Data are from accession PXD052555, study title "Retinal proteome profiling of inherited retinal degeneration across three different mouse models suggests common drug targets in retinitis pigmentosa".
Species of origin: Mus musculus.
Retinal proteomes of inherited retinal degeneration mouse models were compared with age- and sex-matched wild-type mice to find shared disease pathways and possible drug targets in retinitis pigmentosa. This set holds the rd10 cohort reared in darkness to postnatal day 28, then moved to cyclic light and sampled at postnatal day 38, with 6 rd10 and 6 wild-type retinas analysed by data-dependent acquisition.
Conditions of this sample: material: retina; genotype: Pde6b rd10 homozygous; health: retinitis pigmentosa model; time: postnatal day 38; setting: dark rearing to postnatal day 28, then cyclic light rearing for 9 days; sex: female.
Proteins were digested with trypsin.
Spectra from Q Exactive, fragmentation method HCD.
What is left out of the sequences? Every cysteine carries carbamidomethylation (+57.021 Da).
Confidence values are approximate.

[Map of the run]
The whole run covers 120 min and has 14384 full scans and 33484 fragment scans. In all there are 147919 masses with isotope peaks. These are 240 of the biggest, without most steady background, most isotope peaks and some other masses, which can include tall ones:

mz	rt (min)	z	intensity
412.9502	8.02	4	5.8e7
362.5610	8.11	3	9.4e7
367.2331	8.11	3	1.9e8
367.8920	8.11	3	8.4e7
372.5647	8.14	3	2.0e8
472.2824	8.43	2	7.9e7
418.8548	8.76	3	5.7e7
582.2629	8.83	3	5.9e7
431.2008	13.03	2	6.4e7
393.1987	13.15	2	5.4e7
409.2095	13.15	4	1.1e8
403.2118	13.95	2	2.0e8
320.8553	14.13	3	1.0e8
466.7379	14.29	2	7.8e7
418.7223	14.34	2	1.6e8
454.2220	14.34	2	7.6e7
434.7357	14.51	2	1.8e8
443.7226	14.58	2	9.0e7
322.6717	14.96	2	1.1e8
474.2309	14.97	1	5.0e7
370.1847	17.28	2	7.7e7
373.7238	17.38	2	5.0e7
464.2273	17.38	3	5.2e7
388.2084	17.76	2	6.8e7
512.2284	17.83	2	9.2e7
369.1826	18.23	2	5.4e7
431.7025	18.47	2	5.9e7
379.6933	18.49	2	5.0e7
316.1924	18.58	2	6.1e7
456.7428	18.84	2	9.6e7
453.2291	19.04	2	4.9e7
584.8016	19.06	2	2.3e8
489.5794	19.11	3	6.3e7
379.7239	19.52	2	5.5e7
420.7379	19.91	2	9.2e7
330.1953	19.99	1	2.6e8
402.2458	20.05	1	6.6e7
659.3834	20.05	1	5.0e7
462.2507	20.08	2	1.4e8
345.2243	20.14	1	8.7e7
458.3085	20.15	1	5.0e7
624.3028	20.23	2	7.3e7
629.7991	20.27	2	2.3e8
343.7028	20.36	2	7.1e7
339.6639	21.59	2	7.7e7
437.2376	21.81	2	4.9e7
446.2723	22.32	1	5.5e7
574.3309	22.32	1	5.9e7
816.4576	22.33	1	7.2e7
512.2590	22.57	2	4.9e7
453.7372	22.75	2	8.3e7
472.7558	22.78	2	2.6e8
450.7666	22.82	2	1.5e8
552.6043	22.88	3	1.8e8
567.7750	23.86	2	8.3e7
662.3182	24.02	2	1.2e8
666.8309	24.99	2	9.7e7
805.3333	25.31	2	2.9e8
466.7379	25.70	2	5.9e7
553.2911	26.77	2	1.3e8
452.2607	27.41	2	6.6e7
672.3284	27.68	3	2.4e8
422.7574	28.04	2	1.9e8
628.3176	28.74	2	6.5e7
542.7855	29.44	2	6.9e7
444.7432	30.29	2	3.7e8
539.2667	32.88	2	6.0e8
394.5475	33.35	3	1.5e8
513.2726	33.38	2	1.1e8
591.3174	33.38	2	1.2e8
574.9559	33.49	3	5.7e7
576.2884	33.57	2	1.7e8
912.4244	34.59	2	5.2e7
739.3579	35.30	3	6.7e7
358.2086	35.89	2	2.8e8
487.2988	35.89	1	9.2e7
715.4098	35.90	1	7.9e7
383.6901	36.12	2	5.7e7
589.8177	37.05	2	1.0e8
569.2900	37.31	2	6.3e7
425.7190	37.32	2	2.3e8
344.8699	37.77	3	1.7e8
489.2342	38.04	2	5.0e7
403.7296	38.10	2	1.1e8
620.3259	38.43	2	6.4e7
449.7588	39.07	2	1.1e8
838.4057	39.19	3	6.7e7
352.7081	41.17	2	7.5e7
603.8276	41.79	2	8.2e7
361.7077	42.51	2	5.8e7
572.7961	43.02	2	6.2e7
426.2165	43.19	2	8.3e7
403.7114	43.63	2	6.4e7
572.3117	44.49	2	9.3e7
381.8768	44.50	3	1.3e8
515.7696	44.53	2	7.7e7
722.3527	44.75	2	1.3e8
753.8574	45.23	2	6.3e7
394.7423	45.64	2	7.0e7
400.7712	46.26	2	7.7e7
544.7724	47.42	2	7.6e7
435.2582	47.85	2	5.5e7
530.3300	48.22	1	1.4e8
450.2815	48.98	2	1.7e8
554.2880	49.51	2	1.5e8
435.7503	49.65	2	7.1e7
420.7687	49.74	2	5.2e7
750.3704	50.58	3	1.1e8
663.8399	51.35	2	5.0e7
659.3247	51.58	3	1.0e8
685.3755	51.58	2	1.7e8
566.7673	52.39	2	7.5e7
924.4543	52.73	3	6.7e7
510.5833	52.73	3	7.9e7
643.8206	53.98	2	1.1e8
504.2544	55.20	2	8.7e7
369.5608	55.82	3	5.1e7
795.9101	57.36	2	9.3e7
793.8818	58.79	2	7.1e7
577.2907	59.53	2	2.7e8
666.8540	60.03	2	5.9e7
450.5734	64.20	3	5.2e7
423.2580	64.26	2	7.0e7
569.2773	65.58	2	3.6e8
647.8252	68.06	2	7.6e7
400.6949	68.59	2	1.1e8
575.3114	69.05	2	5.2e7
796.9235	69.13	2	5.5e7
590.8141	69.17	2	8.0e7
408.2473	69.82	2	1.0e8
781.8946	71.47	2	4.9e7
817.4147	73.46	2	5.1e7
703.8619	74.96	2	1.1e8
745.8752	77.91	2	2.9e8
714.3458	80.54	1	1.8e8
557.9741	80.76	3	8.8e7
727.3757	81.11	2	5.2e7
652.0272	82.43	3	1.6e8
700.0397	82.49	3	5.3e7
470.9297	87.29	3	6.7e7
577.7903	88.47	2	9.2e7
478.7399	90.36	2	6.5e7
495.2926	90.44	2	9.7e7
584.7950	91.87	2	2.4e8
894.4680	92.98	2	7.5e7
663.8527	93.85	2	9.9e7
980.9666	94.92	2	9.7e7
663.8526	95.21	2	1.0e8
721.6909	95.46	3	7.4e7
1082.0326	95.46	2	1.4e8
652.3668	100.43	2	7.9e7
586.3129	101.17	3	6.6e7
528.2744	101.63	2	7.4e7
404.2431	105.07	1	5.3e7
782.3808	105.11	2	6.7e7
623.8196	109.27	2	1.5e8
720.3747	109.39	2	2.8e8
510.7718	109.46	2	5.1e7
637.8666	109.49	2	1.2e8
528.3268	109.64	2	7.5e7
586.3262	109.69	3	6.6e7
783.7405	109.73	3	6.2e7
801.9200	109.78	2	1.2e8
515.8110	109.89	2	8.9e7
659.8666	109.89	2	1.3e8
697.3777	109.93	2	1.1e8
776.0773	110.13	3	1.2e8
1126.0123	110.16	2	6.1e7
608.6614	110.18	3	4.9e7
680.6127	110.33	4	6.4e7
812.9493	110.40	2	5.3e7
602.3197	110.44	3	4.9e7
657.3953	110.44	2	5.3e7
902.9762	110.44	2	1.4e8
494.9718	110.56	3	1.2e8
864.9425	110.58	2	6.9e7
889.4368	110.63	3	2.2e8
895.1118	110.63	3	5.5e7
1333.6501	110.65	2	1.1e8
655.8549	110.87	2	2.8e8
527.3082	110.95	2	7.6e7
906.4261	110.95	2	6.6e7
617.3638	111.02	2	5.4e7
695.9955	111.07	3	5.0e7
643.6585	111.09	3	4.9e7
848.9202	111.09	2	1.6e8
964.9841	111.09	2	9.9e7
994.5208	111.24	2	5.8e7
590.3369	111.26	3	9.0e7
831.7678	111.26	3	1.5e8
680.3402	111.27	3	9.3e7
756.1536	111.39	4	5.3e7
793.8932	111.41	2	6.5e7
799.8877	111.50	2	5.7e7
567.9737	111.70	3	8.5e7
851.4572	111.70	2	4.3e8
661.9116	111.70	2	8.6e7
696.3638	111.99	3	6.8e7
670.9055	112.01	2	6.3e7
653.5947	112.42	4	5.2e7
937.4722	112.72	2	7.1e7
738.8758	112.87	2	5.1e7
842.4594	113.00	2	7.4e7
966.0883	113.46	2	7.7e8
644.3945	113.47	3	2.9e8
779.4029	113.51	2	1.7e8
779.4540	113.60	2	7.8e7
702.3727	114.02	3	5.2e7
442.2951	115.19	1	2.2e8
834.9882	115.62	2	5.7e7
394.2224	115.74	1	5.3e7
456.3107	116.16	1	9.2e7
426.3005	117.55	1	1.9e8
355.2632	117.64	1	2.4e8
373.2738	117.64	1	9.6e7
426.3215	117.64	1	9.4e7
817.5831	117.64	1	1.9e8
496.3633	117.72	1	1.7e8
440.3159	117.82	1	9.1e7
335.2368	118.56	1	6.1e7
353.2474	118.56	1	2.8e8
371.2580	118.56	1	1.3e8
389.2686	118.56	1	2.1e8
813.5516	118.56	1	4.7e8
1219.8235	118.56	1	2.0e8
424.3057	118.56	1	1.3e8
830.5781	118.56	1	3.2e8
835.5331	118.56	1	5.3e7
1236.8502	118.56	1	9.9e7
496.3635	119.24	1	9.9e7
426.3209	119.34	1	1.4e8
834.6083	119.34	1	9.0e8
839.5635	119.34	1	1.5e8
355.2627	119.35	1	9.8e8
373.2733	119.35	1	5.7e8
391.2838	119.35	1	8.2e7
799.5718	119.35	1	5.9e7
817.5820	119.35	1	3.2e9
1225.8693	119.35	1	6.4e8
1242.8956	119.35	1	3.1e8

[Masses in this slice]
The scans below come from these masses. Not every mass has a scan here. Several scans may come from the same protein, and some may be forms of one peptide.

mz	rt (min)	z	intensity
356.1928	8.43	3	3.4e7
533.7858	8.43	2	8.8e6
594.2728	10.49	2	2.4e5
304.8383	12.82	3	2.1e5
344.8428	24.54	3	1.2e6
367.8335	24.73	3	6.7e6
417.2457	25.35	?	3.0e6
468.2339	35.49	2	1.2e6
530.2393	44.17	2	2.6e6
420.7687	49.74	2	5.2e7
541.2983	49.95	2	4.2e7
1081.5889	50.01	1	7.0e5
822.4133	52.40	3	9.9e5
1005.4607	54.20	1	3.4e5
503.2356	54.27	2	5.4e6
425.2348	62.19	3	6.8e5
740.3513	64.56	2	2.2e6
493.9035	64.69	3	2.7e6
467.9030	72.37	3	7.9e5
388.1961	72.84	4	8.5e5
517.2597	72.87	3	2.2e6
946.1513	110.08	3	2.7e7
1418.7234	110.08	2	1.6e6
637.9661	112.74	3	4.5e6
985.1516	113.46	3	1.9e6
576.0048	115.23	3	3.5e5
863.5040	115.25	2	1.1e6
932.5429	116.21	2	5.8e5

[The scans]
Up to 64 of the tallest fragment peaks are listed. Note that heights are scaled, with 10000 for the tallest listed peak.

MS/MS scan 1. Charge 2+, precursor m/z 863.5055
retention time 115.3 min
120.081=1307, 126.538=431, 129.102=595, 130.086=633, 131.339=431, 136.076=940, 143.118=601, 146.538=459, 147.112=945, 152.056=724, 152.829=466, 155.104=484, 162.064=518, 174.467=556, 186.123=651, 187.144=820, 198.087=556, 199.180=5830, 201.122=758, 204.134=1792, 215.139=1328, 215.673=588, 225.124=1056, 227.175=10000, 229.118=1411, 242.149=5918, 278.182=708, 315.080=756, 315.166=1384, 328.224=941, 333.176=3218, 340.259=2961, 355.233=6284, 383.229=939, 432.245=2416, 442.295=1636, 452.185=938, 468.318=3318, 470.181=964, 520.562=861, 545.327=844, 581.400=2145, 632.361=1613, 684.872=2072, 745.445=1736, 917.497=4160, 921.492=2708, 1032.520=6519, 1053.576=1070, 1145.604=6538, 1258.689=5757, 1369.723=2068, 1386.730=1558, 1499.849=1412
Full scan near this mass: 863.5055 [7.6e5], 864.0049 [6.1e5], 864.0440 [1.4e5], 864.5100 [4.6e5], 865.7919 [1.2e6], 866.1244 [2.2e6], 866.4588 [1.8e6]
Marked peaks: y1-H2O+ (129.102), y1-NH3+ (130.086), y1+ (147.112), y2-H2O+ (186.123), a2+ (199.180), int. LS (201.122), y2+ (204.134), b2+ (227.175), int. LD (229.118), int. IQ (242.149), y3-H2O+ (315.166), y3+ (333.176), b3+ (340.259), int. IIQ (355.233), y4+ (432.245), b4+ (468.318), y5+ (545.327), b5+ (581.400), y6+ (632.361), y13-H2O++ (684.872), y7+ (745.445), y9+ (917.497), y10+ (1032.520), y11+ (1145.604), y12+ (1258.689), y13-NH3+ (1369.723)
Ranked matches:
- LIIQLLDGDLSLVEGK, 99%
Source protein: Interphotoreceptor matrix proteoglycan 1 (Impg1, Q8R1W8)

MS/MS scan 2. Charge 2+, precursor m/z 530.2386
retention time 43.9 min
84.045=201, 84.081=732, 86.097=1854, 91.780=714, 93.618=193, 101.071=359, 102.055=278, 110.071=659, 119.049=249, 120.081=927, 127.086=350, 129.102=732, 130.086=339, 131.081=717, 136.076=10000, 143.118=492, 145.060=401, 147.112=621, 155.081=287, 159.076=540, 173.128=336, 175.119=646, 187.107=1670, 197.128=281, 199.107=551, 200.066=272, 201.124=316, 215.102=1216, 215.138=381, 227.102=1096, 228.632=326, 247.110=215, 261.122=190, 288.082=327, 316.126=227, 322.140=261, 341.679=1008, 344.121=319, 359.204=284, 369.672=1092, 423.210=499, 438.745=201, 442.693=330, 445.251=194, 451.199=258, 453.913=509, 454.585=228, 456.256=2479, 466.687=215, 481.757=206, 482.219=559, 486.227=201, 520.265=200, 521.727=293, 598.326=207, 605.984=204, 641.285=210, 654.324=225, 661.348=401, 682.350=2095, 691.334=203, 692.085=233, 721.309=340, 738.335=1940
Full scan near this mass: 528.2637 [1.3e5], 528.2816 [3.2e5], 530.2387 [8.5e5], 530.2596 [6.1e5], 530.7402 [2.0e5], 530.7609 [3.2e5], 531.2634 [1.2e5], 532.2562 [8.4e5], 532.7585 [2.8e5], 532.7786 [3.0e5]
Marked peaks: nothing assigned
Ranked matches: unknown

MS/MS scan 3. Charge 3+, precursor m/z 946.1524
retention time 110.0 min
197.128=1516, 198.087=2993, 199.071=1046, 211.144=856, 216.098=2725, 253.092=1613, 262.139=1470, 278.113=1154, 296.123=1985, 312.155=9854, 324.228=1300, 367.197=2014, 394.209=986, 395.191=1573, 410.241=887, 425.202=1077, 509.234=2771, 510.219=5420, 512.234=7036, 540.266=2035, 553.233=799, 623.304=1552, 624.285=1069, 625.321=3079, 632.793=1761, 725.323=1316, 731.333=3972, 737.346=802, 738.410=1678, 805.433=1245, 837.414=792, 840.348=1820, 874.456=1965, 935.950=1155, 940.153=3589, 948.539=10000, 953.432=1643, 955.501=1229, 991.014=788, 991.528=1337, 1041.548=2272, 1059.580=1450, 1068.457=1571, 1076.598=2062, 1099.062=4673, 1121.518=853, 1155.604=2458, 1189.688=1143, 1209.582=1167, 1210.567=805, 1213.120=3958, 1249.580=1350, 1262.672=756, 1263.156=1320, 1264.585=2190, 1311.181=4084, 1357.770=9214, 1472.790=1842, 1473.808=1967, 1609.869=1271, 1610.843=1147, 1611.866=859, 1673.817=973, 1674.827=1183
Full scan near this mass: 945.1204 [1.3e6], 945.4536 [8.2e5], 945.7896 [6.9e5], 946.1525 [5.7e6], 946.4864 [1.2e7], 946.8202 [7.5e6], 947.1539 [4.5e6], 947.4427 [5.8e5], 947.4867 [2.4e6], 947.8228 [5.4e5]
Marked peaks: int. PV (197.128), b2-H2O+ (198.087), b2-NH3+ (199.071), int. PL (211.144), b2+ (216.098), int. HD (253.092), y2+ (262.139), b3-NH3+ (296.123), int. PVD (312.155), int. PLL (324.228), b4-H2O+ (394.209), b4-NH3+ (395.191), int. PALQ (410.241), y3+ (425.202), b5-H2O+ (509.234), b5-NH3+ (510.219), y4+ (512.234), int. PVDID (540.266), b6-NH3+ (623.304), y5+ (625.321), b14-H2O++ (731.333), b7-H2O+ (737.346), y6+ (738.410), y14++ (805.433), y24+++ (874.456), b18-H2O++ (935.950), prec-H2O+++ (940.153), y8+ (948.539), y17++ (955.501), y18++ (991.014), y19++ (1041.548), y9-NH3+ (1059.580), y9+ (1076.598), y20++ (1099.062), y21++ (1155.604), y10+ (1189.688), b12-H2O+ (1209.582), b12-NH3+ (1210.567), y22++ (1213.120), y24++ (1311.181), y12+ (1357.770), y13+ (1472.790), y14+ (1609.869)
Ranked matches:
- QSPVDIDTATAQHDPALQPLLISYDK, 99%
Source protein: Carbonic anhydrase 2 (Ca2, P00920)

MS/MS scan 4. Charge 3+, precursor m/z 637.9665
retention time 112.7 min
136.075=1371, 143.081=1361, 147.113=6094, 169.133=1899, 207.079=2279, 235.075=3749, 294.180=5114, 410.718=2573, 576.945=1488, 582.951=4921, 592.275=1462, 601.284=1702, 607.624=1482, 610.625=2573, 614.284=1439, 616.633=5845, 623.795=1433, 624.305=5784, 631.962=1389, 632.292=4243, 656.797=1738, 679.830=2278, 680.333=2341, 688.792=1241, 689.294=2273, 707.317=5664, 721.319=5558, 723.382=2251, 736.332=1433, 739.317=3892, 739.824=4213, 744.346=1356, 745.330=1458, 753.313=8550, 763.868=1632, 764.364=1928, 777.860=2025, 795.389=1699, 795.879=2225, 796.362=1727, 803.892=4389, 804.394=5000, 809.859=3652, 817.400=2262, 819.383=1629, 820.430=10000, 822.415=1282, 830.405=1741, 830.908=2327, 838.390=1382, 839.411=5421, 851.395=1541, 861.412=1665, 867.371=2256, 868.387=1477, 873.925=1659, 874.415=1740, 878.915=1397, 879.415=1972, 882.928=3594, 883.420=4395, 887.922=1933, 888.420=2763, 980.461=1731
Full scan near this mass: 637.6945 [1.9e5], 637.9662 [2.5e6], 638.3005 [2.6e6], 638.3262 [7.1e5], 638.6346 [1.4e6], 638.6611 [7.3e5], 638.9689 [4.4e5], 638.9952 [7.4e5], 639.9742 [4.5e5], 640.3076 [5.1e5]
Marked peaks: y1+ (147.113), a2+ (207.079), b2+ (235.075), y2+ (294.180), y11-H2O++ (614.284), prec-CH4SO+++ (616.633), prec-H2O+++ (631.962), prec-NH3+++ (632.292), y12++ (679.830), y12++ iso1 (680.333), y14++ (803.892), y14++ iso1 (804.394), y15-H2O++ (830.405), y15-H2O++ iso1 (830.908), y15++ (839.411), b9-CH4SO+ (861.412), y16-H2O++ (873.925), y16-NH3++ (874.415), y16++ (882.928)
Ranked matches:
- M(ox)SATFIGNSTAIQELFK, carrying a calcium ion in place of two protons (+37.947 Da) at an undetermined site, 30%
- something else, 70%
Source protein: Tubulin beta-4B chain (Tubb4b, P68372) (or a close relative), if the peptide is right

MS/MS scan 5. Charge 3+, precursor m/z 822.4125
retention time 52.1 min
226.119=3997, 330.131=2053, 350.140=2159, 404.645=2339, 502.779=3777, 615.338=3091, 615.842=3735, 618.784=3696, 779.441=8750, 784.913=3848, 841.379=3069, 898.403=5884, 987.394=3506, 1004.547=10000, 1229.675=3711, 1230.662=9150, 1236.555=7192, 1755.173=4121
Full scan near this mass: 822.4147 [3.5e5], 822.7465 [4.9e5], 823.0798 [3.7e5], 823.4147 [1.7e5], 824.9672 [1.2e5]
Marked peaks: nothing assigned
Ranked matches: unidentified

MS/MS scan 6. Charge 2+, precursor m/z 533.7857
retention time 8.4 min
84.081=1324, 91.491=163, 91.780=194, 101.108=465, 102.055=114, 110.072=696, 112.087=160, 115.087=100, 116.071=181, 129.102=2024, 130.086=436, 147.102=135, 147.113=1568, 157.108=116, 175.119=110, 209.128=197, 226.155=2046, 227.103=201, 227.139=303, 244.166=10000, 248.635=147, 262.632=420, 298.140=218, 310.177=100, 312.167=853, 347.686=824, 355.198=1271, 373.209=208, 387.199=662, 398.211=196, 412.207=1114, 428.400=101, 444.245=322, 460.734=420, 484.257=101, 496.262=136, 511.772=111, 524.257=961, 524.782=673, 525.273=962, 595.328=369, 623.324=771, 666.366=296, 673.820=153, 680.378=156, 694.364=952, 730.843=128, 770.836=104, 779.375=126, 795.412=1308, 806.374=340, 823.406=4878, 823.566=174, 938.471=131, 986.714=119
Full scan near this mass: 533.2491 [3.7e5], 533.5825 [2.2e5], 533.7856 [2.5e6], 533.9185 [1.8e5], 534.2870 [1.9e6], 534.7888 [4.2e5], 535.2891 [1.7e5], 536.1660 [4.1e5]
Marked peaks: imm. K-NH3 (84.081), imm. K (101.108), imm. E (102.055), imm. H (110.072), imm. R-NH3 (112.087), y1-H2O+ (129.102), y1-NH3+ (130.086), y1+ (147.113), y2-H2O+ (226.155), int. EP (227.103), y2-NH3+ (227.139), y2+ (244.166), b4++ (262.632), int. AEP (298.140), b5++ (312.167), b6++ (347.686), y3-H2O+ (355.198), y3+ (373.209), b3+ (387.199), b7++ (412.207), y4+ (444.245), b8++ (460.734), a4+ (496.262), b4+ (524.257), prec-H2O++ (524.782), prec-NH3++ (525.273), a5+ (595.328), b5+ (623.324), a6+ (666.366), y6+ (680.378), b6+ (694.364), a7+ (795.412), b7-NH3+ (806.374), b7+ (823.406)
Ranked matches:
- RTEHVAEPK, 99%
Source protein: Protein MGARP (Mgarp, Q8VI64)

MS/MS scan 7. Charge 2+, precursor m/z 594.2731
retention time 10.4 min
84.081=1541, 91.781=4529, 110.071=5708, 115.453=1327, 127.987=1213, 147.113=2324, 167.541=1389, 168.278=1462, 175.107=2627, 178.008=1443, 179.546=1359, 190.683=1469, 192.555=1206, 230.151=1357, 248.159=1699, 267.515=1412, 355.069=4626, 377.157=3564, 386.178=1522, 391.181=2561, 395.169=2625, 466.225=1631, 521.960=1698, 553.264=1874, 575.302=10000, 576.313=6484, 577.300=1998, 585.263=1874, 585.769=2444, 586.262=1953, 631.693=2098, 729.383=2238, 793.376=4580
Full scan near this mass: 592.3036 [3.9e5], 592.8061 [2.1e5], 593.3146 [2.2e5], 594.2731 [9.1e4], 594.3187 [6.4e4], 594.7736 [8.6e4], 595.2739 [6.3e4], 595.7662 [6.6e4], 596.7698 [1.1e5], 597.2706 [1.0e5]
Marked peaks: imm. K-NH3 (84.081), imm. H (110.071), y1+ (147.113), y2-H2O+ (230.151), y2+ (248.159), b3-H2O+ (377.157), b3+ (395.169), prec-H2O++ (585.263), prec-NH3++ (585.769), y7+ (793.376)
Ranked matches:
- EQHPDM(ox)SVTK, 90%
Source protein: Band 4.1-like protein 3 (Epb41l3, Q9WV92) (or a close relative)

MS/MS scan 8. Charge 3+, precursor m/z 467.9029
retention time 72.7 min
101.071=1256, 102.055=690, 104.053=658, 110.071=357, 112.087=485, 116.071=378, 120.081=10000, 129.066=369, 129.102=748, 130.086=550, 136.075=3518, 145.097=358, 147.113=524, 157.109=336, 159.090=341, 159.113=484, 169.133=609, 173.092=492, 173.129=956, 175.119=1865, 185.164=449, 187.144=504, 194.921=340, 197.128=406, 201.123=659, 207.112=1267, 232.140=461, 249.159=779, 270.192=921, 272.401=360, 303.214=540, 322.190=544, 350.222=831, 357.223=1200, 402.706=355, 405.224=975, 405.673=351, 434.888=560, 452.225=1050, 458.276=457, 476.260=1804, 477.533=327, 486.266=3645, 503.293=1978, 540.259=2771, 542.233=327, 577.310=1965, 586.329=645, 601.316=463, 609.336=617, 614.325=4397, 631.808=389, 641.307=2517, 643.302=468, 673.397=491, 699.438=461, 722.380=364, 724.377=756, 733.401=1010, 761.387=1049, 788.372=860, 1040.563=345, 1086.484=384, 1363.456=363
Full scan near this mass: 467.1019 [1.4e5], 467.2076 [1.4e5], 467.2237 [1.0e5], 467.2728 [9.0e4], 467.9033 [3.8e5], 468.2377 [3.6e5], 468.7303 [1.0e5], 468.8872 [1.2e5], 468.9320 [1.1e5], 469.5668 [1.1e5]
Marked peaks: imm. Q (101.071), imm. E (102.055), imm. M (104.053), imm. R-NH3 (112.087), imm. F (120.081), int. TA-CO (145.097), y1-H2O+ (157.109), int. TA (173.092), int. IS-CO (173.129), y1+ (175.119), int. IS (201.123), b2+ (270.192), y2+ (322.190), b3+ (357.223), y3-CH4SO+ (405.224), y4-CH4SO+ (476.260), b4+ (486.266), y4+ (540.259), y5-CH4SO+ (577.310), a5+ (586.329), b5+ (614.325), y5+ (641.307), y6-CH4SO+ (724.377), a6+ (733.401), b6+ (761.387), y6+ (788.372)
Ranked matches:
- RISEQFTAM(ox)FR, 99%
Source protein: Tubulin beta-4B chain (Tubb4b, P68372) (or a close relative)

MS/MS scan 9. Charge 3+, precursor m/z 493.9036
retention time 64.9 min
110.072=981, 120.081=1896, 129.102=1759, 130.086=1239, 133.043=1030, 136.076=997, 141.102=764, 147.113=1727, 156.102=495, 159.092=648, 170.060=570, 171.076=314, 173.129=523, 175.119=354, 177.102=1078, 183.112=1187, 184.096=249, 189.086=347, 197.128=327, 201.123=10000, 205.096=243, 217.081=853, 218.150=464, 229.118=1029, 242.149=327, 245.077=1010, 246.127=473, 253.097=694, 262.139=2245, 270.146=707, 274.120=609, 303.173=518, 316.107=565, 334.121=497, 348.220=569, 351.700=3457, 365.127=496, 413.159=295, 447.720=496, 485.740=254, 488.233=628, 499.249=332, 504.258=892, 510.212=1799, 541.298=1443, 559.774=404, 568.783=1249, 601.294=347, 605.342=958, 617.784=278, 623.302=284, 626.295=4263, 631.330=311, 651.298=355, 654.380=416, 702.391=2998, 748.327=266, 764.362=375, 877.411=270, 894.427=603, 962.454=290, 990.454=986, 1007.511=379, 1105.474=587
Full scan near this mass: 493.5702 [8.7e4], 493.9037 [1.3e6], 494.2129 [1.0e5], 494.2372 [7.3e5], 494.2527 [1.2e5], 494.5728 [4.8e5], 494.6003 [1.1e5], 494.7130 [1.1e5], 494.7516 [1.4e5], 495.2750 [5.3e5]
Marked peaks: y1-H2O+ (129.102), y1-NH3+ (130.086), imm. Y (136.076), y1+ (147.113), a2+ (201.123), int. DE-CO (217.081), b2+ (229.118), int. DE (245.077), y2+ (262.139), y7++ (447.720), y4+ (488.233), y8++ (504.258), y9-H2O++ (559.774), y9++ (568.783), y10-NH3++ (617.784), y10++ (626.295), y5+ (651.298), y7-NH3+ (877.411), y7+ (894.427), y8+ (1007.511)
Ranked matches:
- DLDELSRYPEDK, 99%
Source protein: Matrin-3 (Matr3, Q8K310)

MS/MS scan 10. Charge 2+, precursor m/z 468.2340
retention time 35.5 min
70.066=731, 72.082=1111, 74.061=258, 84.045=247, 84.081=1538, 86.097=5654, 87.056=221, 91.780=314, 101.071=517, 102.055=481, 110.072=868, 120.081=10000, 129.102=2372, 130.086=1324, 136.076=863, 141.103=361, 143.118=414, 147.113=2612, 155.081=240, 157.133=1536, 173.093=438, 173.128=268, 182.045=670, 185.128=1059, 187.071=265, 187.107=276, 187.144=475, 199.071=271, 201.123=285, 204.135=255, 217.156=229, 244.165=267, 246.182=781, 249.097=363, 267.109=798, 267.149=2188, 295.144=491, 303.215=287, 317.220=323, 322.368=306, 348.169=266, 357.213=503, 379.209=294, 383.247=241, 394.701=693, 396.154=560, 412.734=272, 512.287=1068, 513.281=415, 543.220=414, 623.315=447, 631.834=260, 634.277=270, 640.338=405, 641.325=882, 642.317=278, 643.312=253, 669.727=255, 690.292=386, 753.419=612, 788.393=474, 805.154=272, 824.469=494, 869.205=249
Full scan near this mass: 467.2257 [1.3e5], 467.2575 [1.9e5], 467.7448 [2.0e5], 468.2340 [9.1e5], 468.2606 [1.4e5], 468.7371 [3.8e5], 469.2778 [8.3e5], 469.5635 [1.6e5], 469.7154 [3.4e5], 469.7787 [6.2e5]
Marked peaks: imm. V (72.082), imm. E-H2O (84.045), imm. K-NH3 (84.081), imm. E (102.055), imm. H (110.072), imm. F (120.081), y1-H2O+ (129.102), y1-NH3+ (130.086), y1+ (147.113), y2+ (246.182), int. EH-H2O (249.097), int. EH (267.109), a2+ (267.149), b2+ (295.144), y3-H2O+ (357.213), y6++ (394.701), int. EHE (396.154), y4+ (512.287), int. FEHE (543.220), y5-H2O+ (623.315), y5+ (641.325), b5+ (690.292), y6+ (788.393)
Ranked matches:
- FFEHEVK, 99%
Source protein: V-type proton ATPase subunit d 1 (Atp6v0d1, P51863)

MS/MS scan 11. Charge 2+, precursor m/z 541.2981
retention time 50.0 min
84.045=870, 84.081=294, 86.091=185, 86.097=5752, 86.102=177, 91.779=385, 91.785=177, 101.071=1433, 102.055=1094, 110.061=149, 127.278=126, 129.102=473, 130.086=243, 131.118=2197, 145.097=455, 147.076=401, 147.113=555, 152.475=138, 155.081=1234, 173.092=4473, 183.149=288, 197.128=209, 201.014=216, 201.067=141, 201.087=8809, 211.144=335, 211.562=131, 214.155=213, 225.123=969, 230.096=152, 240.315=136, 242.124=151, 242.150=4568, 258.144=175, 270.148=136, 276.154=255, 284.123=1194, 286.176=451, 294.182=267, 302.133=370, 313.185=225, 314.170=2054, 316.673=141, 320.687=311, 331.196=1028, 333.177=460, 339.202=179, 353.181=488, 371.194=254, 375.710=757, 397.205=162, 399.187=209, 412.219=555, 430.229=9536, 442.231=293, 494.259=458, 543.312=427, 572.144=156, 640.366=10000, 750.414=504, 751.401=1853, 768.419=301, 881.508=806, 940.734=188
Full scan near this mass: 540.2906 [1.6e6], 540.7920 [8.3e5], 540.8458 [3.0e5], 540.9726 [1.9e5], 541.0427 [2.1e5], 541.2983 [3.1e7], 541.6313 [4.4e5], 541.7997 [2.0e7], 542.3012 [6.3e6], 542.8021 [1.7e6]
Marked peaks: imm. E-H2O (84.045), imm. K-NH3 (84.081), imm. L/I (86.097), imm. Q (101.071), imm. E (102.055), y1-H2O+ (129.102), y1-NH3+ (130.086), y1+ (147.113), int. PG (155.081), a2+ (173.092), int. PL-CO (183.149), b2+ (201.087), int. PL (211.144), int. LQ-CO (214.155), int. LQ (242.150), y2-H2O+ (258.144), y2+ (276.154), int. PGE (284.123), a3+ (286.176), b3+ (314.170), y6++ (320.687), y3+ (333.177), int. LQP (339.202), int. ELQ-H2O (353.181), int. ELQ (371.194), y7-H2O++ (375.710), int. LPGE (397.205), y4-H2O+ (412.219), y4+ (430.229), b4+ (442.231), int. PLPGE (494.259), y5+ (543.312), y6+ (640.366), y7-H2O+ (750.414), y7-NH3+ (751.401), y7+ (768.419), y8+ (881.508)
Ranked matches:
- AELQPLPGEK, 99%
Source protein: Protein MGARP (Mgarp, Q8VI64)

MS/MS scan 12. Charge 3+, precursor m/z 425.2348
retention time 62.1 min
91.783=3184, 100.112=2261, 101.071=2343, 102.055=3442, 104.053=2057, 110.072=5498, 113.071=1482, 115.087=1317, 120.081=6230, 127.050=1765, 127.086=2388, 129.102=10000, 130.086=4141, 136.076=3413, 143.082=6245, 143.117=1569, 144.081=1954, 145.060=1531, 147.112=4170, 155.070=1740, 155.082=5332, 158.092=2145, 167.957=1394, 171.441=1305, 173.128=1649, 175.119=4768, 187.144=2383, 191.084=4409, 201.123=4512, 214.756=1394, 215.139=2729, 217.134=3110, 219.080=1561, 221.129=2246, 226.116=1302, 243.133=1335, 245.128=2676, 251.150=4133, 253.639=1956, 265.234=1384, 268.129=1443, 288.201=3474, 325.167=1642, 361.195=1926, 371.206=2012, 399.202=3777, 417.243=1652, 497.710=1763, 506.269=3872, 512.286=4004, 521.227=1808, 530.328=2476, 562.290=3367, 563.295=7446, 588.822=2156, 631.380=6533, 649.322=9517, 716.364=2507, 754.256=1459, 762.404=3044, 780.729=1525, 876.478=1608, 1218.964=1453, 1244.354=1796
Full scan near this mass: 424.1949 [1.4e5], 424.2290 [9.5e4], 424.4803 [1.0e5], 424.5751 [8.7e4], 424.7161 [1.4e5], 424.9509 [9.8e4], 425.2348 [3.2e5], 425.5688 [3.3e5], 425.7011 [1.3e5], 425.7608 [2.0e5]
Marked peaks: nothing assigned
Ranked matches: no reliable match

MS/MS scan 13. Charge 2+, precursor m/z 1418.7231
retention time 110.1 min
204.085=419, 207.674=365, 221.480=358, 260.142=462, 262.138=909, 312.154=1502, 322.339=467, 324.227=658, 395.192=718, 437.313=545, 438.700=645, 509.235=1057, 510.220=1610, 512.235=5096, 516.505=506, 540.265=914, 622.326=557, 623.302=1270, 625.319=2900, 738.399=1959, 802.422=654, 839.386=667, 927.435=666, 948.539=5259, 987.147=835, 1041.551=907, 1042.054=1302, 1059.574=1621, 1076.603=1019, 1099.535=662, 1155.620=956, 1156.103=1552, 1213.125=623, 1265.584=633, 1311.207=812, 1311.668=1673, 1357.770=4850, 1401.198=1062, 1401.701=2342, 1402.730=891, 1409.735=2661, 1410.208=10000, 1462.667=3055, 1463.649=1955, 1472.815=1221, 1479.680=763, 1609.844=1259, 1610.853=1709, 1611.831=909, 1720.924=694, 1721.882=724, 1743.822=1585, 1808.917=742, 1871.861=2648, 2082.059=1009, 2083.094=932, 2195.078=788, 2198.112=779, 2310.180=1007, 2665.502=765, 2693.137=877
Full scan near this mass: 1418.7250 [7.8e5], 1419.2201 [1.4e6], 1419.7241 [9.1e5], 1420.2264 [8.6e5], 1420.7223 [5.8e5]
Same neutral mass as scan 3, at another charge and at about the same time. Shared peaks include scan 3's y8+, y9+, y12+, y13+, y14+, y19++, y21++ and y22++.
Marked peaks: y2+ (262.138), int. PVD (312.154), int. PLL (324.227), b4-NH3+ (395.192), int. PLLI (437.313), b5-H2O+ (509.235), b5-NH3+ (510.220), y4+ (512.235), int. PVDID (540.265), b6-H2O+ (622.326), b6-NH3+ (623.302), y5+ (625.319), y6+ (738.399), b8-NH3+ (839.386), b9+ (927.435), y8+ (948.539), y19++ (1041.551), y19++ iso1 (1042.054), y9-NH3+ (1059.574), y9+ (1076.603), b11+ (1099.535), y21++ (1155.620), y22++ (1213.125), y12+ (1357.770), prec-H2O++ (1409.735), prec-NH3++ (1410.208), b14-NH3+ (1462.667), y13+ (1472.815), b14+ (1479.680), y14+ (1609.844), y14+ iso1 (1610.853), y15-NH3+ (1720.924), b17-NH3+ (1743.822), b18-NH3+ (1871.861), y19+ (2082.059), b21-NH3+ (2195.078), y21+ (2310.180)
Ranked matches:
- QSPVDIDTATAQHDPALQPLLISYDK, 99%
Source protein: Carbonic anhydrase 2 (Ca2, P00920)

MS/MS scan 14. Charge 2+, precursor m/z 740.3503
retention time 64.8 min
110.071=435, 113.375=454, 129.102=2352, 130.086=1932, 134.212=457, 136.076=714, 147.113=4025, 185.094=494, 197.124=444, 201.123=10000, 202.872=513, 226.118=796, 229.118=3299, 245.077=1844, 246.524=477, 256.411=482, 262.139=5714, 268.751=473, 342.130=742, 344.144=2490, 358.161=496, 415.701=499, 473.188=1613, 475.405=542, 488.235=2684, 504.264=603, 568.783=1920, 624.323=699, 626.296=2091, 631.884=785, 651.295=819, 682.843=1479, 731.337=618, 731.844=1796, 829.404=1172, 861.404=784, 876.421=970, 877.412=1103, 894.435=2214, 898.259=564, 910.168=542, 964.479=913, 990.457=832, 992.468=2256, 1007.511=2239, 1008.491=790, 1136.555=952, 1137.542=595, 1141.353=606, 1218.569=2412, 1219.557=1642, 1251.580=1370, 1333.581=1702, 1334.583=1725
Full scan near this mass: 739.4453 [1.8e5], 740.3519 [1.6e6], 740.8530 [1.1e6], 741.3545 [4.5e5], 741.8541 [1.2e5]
The same neutral mass as scan 9, in a different charge state and at about the same time. The peaks in common include that scan's y2+, y4+, y5+, y7+, y8+, y8++, y9++ and y10++.
Marked peaks: y1-H2O+ (129.102), y1-NH3+ (130.086), imm. Y (136.076), y1+ (147.113), a2+ (201.123), b2+ (229.118), int. DE (245.077), y2+ (262.139), int. PED (342.130), b3+ (344.144), int. LDE (358.161), b4+ (473.188), y4+ (488.235), y8++ (504.264), y9++ (568.783), y10++ (626.296), y5+ (651.295), y11++ (682.843), prec-H2O++ (731.337), prec-NH3++ (731.844), b7+ (829.404), y7-H2O+ (876.421), y7-NH3+ (877.412), y7+ (894.435), b8+ (992.468), y8+ (1007.511), y9+ (1136.555), b10+ (1218.569), y10+ (1251.580), b11+ (1333.581), b11+ iso1 (1334.583)
Ranked matches:
- DLDELSRYPEDK, 99%
Source protein: Matrin-3 (Matr3, Q8K310)

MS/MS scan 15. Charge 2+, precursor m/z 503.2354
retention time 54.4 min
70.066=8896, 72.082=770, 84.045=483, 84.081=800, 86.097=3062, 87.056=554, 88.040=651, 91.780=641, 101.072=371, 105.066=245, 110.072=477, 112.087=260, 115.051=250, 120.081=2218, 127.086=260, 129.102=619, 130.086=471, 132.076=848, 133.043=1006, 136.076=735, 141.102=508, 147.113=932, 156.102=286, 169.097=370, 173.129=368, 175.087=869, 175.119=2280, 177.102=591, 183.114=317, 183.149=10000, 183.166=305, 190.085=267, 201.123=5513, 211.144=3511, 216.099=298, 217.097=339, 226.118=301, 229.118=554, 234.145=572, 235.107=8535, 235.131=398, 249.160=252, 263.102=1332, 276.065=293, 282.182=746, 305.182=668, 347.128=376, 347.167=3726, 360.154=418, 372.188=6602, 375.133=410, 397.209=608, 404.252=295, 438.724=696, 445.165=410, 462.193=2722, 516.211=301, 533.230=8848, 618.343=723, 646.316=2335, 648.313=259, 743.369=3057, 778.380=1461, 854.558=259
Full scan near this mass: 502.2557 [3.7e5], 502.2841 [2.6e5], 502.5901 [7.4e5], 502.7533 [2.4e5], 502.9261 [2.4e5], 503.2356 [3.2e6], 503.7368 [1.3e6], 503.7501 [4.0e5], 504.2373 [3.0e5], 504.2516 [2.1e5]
Marked peaks: imm. P (70.066), imm. L/I (86.097), a1+ (88.040), imm. R-NH3 (112.087), imm. F (120.081), y1+ (175.119), int. PI-CO (183.149), int. PI (211.144), a2+ (235.107), b2+ (263.102), int. PIA (282.182), y3+ (347.167), b3+ (360.154), y7++ (372.188), int. PIAN(deam) (397.209), y4-NH3+ (445.165), y4+ (462.193), y5+ (533.230), y6+ (646.316), y7+ (743.369)
Ranked matches:
- DFPIAN(deam)GDR, 99%
Source protein: Carbonic anhydrase 2 (Ca2, P00920)

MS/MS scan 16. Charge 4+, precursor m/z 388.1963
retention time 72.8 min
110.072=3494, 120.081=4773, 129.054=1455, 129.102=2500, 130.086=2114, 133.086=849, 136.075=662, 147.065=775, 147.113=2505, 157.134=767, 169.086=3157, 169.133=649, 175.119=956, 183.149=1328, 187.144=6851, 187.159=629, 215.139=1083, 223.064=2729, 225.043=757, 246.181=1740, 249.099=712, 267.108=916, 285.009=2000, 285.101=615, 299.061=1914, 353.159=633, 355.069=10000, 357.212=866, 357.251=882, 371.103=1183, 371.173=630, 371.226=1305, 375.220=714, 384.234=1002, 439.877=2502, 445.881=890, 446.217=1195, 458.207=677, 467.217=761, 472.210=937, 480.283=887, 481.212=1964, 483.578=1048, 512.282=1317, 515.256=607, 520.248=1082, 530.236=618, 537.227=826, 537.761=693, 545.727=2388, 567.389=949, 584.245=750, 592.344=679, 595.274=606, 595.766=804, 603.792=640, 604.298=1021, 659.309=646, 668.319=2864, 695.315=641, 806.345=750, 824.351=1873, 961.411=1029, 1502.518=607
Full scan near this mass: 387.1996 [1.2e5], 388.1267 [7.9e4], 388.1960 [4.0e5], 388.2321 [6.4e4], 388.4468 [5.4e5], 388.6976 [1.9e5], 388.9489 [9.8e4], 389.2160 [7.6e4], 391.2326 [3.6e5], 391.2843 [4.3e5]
Against scan 10, the neutral mass is about 614.30 Da heavier. The peaks in common include scan 10's y1+, y2+ and y4+.
Marked peaks: imm. H (110.072), imm. F (120.081), y1-H2O+ (129.102), y1-NH3+ (130.086), y1+ (147.113), a2+ (187.144), b2+ (215.139), y2+ (246.181), y3-H2O+ (357.212), y3+ (375.220), y10+++ (445.881), b7-H2O++ (446.217), y11+++ (483.578), y4+ (512.282), y9++ (603.792), y10-H2O++ (659.309), y10++ (668.319)
Ranked matches:
- TLEDRFFEHEVK, 99%
Source protein: V-type proton ATPase subunit d 1 (Atp6v0d1, P51863)

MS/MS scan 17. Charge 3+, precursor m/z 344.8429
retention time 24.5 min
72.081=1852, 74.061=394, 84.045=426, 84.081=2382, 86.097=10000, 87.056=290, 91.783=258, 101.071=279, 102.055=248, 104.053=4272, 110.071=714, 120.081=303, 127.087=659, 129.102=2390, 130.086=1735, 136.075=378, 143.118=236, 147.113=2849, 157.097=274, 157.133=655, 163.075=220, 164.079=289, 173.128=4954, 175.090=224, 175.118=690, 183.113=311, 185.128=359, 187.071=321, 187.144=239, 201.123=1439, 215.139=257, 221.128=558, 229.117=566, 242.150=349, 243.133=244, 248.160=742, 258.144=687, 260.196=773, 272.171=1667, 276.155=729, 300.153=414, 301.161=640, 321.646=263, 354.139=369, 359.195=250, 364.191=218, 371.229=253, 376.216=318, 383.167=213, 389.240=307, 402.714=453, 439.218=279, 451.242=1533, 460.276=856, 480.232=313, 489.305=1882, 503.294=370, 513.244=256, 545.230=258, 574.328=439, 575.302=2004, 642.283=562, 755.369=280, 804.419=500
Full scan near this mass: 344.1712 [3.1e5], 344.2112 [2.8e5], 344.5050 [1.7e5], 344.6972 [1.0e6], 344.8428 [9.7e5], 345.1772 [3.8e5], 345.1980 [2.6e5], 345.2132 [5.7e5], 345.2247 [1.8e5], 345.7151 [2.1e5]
Marked peaks: y1++ (74.061), imm. E-H2O (84.045), imm. K-NH3 (84.081), imm. L/I (86.097), imm. E (102.055), imm. M (104.053), y1-H2O+ (129.102), y1-NH3+ (130.086), y1+ (147.113), y2+ (260.196), y8+++ (301.161), y6++ (359.195), y3-H2O+ (371.229), y3+ (389.240), y7++ (402.714), y8++ (451.242), int. PSGRD (513.244), int. PSGRDE (642.283), y7+ (804.419)
Ranked matches:
- MPSGRDELK, 99%
Source protein: Collagen alpha-1(VI) chain (Col6a1, Q04857)

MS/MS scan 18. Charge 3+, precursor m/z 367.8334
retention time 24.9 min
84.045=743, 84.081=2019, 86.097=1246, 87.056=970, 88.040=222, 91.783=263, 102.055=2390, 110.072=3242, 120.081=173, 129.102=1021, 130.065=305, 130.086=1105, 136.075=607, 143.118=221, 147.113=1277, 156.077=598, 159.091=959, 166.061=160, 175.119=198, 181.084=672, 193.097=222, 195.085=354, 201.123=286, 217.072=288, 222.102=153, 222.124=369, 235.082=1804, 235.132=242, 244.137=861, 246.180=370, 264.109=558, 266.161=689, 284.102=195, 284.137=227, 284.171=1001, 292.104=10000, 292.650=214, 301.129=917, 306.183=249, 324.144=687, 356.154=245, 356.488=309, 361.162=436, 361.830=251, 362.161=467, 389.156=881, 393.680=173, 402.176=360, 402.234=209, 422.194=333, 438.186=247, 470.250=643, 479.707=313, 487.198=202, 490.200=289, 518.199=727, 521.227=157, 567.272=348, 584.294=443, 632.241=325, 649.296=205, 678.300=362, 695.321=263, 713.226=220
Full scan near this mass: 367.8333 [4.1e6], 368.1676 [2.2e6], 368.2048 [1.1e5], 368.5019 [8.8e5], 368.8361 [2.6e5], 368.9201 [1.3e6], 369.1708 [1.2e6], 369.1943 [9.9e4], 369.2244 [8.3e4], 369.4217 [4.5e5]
Marked peaks: imm. E-H2O (84.045), imm. K-NH3 (84.081), imm. N (87.056), imm. E (102.055), imm. H (110.072), y1-H2O+ (129.102), y1-NH3+ (130.086), y1+ (147.113), imm. W (159.091), b4++ (195.085), b2-H2O+ (217.072), b2+ (235.082), a3+ (264.109), y2-H2O+ (266.161), y4-NH3++ (284.137), y2+ (284.171), b3+ (292.104), y4++ (292.650), int. NW (301.129), int. WH (324.144), a4+ (361.162), prec-H2O+++ (361.830), prec-NH3+++ (362.161), b4+ (389.156), int. NWH (438.186), y3+ (470.250), a5+ (490.200), b5+ (518.199), y4-NH3+ (567.272), y4+ (584.294), b6+ (632.241), y5-H2O+ (695.321)
Ranked matches:
- HN(-nh3)GPENWHK, 75%
- something else, 25%
Source protein: Carbonic anhydrase 2 (Ca2, P00920), if the peptide is right

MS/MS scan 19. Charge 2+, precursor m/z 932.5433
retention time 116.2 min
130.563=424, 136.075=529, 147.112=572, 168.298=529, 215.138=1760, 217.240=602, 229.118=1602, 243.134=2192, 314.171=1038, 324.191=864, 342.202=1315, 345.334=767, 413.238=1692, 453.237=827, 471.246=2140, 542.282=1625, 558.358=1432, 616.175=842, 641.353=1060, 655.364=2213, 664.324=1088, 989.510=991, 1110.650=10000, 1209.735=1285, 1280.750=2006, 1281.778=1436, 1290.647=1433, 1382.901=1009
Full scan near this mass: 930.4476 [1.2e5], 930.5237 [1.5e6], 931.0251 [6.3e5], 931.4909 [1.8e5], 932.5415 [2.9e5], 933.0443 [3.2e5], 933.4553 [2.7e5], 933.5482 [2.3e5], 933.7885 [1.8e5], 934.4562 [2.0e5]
Marked peaks: y1+ (147.112), a2+ (215.138), int. VE (229.118), b2+ (243.134), int. EIA (314.171), b3-H2O+ (324.191), b3+ (342.202), int. VEIA (413.238), b4-H2O+ (453.237), b4+ (471.246), y6+ (558.358), b6+ (655.364), y11+ (1110.650), y13+ (1280.750)
Ranked matches:
- ELVEIAVPENLVGAILGK, 90%
Source protein: RNA-binding protein Nova-2 (Nova2, A0A1W2P872)

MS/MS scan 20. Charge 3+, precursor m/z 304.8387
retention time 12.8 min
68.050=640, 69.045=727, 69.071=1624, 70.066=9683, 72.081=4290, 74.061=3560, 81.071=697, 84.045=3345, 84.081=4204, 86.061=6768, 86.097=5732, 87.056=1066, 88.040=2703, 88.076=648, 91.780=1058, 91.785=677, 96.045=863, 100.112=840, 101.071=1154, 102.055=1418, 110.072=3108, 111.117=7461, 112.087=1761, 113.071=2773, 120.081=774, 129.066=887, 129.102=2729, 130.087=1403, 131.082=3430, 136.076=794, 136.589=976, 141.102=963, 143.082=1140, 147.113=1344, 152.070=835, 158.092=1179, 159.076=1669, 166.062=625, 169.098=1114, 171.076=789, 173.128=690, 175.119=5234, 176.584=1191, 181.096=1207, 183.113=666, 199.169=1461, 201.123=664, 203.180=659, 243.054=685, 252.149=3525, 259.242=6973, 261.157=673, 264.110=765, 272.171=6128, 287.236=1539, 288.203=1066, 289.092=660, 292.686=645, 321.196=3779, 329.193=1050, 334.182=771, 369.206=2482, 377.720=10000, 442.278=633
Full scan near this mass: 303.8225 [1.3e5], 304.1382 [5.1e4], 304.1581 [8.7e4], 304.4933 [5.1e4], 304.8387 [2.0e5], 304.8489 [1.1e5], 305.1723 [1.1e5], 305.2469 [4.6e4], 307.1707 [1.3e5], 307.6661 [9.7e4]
Marked peaks: imm. P (70.066), imm. V (72.081), imm. T (74.061), imm. R-NH3 (112.087), a2+ (131.082), y2++ (136.589), y1-NH3+ (158.092), b2+ (159.076), y1+ (175.119), y7+++ (252.149), y2+ (272.171), y5++ (292.686), y6++ (321.196), y3+ (329.193), y7-NH3++ (369.206), y7++ (377.720)
Ranked matches:
- GTP(ox)GVRGPR, 90%
Source protein: Collagen alpha-1(VI) chain (Col6a1, Q04857)

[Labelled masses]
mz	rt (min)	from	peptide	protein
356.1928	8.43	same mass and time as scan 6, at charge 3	RTEHVAEPK	Mgarp
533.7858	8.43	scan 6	RTEHVAEPK	Mgarp
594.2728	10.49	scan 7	EQHPDM(ox)SVTK	Epb41l3 (or a close relative)
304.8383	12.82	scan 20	GTP(ox)GVRGPR	Col6a1
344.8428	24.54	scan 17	MPSGRDELK	Col6a1
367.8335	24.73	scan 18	HN(-nh3)GPENWHK (uncertain)	Ca2, if the peptide is right
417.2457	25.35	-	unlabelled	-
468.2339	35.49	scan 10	FFEHEVK	Atp6v0d1
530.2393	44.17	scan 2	unlabelled	-
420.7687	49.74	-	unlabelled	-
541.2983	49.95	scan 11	AELQPLPGEK	Mgarp
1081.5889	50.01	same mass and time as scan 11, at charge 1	AELQPLPGEK	Mgarp
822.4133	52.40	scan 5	unlabelled	-
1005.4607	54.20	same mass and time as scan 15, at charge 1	DFPIAN(deam)GDR	Ca2
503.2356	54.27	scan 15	DFPIAN(deam)GDR	Ca2
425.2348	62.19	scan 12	unlabelled	-
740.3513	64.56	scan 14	DLDELSRYPEDK	Matr3
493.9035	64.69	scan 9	DLDELSRYPEDK	Matr3
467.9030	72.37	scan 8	RISEQFTAM(ox)FR	Tubb4b (or a close relative)
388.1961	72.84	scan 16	TLEDRFFEHEVK	Atp6v0d1
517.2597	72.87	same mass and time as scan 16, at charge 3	TLEDRFFEHEVK	Atp6v0d1
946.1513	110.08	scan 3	QSPVDIDTATAQHDPALQPLLISYDK	Ca2
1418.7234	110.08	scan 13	QSPVDIDTATAQHDPALQPLLISYDK	Ca2
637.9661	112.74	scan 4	M(ox)SATFIGNSTAIQELFK + a calcium ion in place of two protons (+37.947 Da) (site open) (only a guess)	Tubb4b (or a close relative), if the peptide is right
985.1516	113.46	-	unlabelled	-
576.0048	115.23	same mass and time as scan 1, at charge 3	LIIQLLDGDLSLVEGK	Impg1
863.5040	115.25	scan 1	LIIQLLDGDLSLVEGK	Impg1
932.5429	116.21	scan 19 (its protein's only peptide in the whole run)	ELVEIAVPENLVGAILGK	Nova2 (rests on one peptide)

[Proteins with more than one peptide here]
- Scans 3, 13 and 15: 2 peptides of Carbonic anhydrase 2 (Ca2, P00920). These scans cover residues 19-53 of its 260 residues. Scan 18 may belong here too.
- Scans 6 and 11: 2 peptides of Protein MGARP (Mgarp, Q8VI64). These scans cover residues 74-82 and 87-96 of its 283 residues.
- Scans 10 and 16: 2 peptides of V-type proton ATPase subunit d 1 (Atp6v0d1, P51863). These scans cover residues 289-300 of its 351 residues.
- Scans 17 and 20: 2 peptides of Collagen alpha-1(VI) chain (Col6a1, Q04857). These scans cover residues 105-113 and 433-441 of its 1025 residues.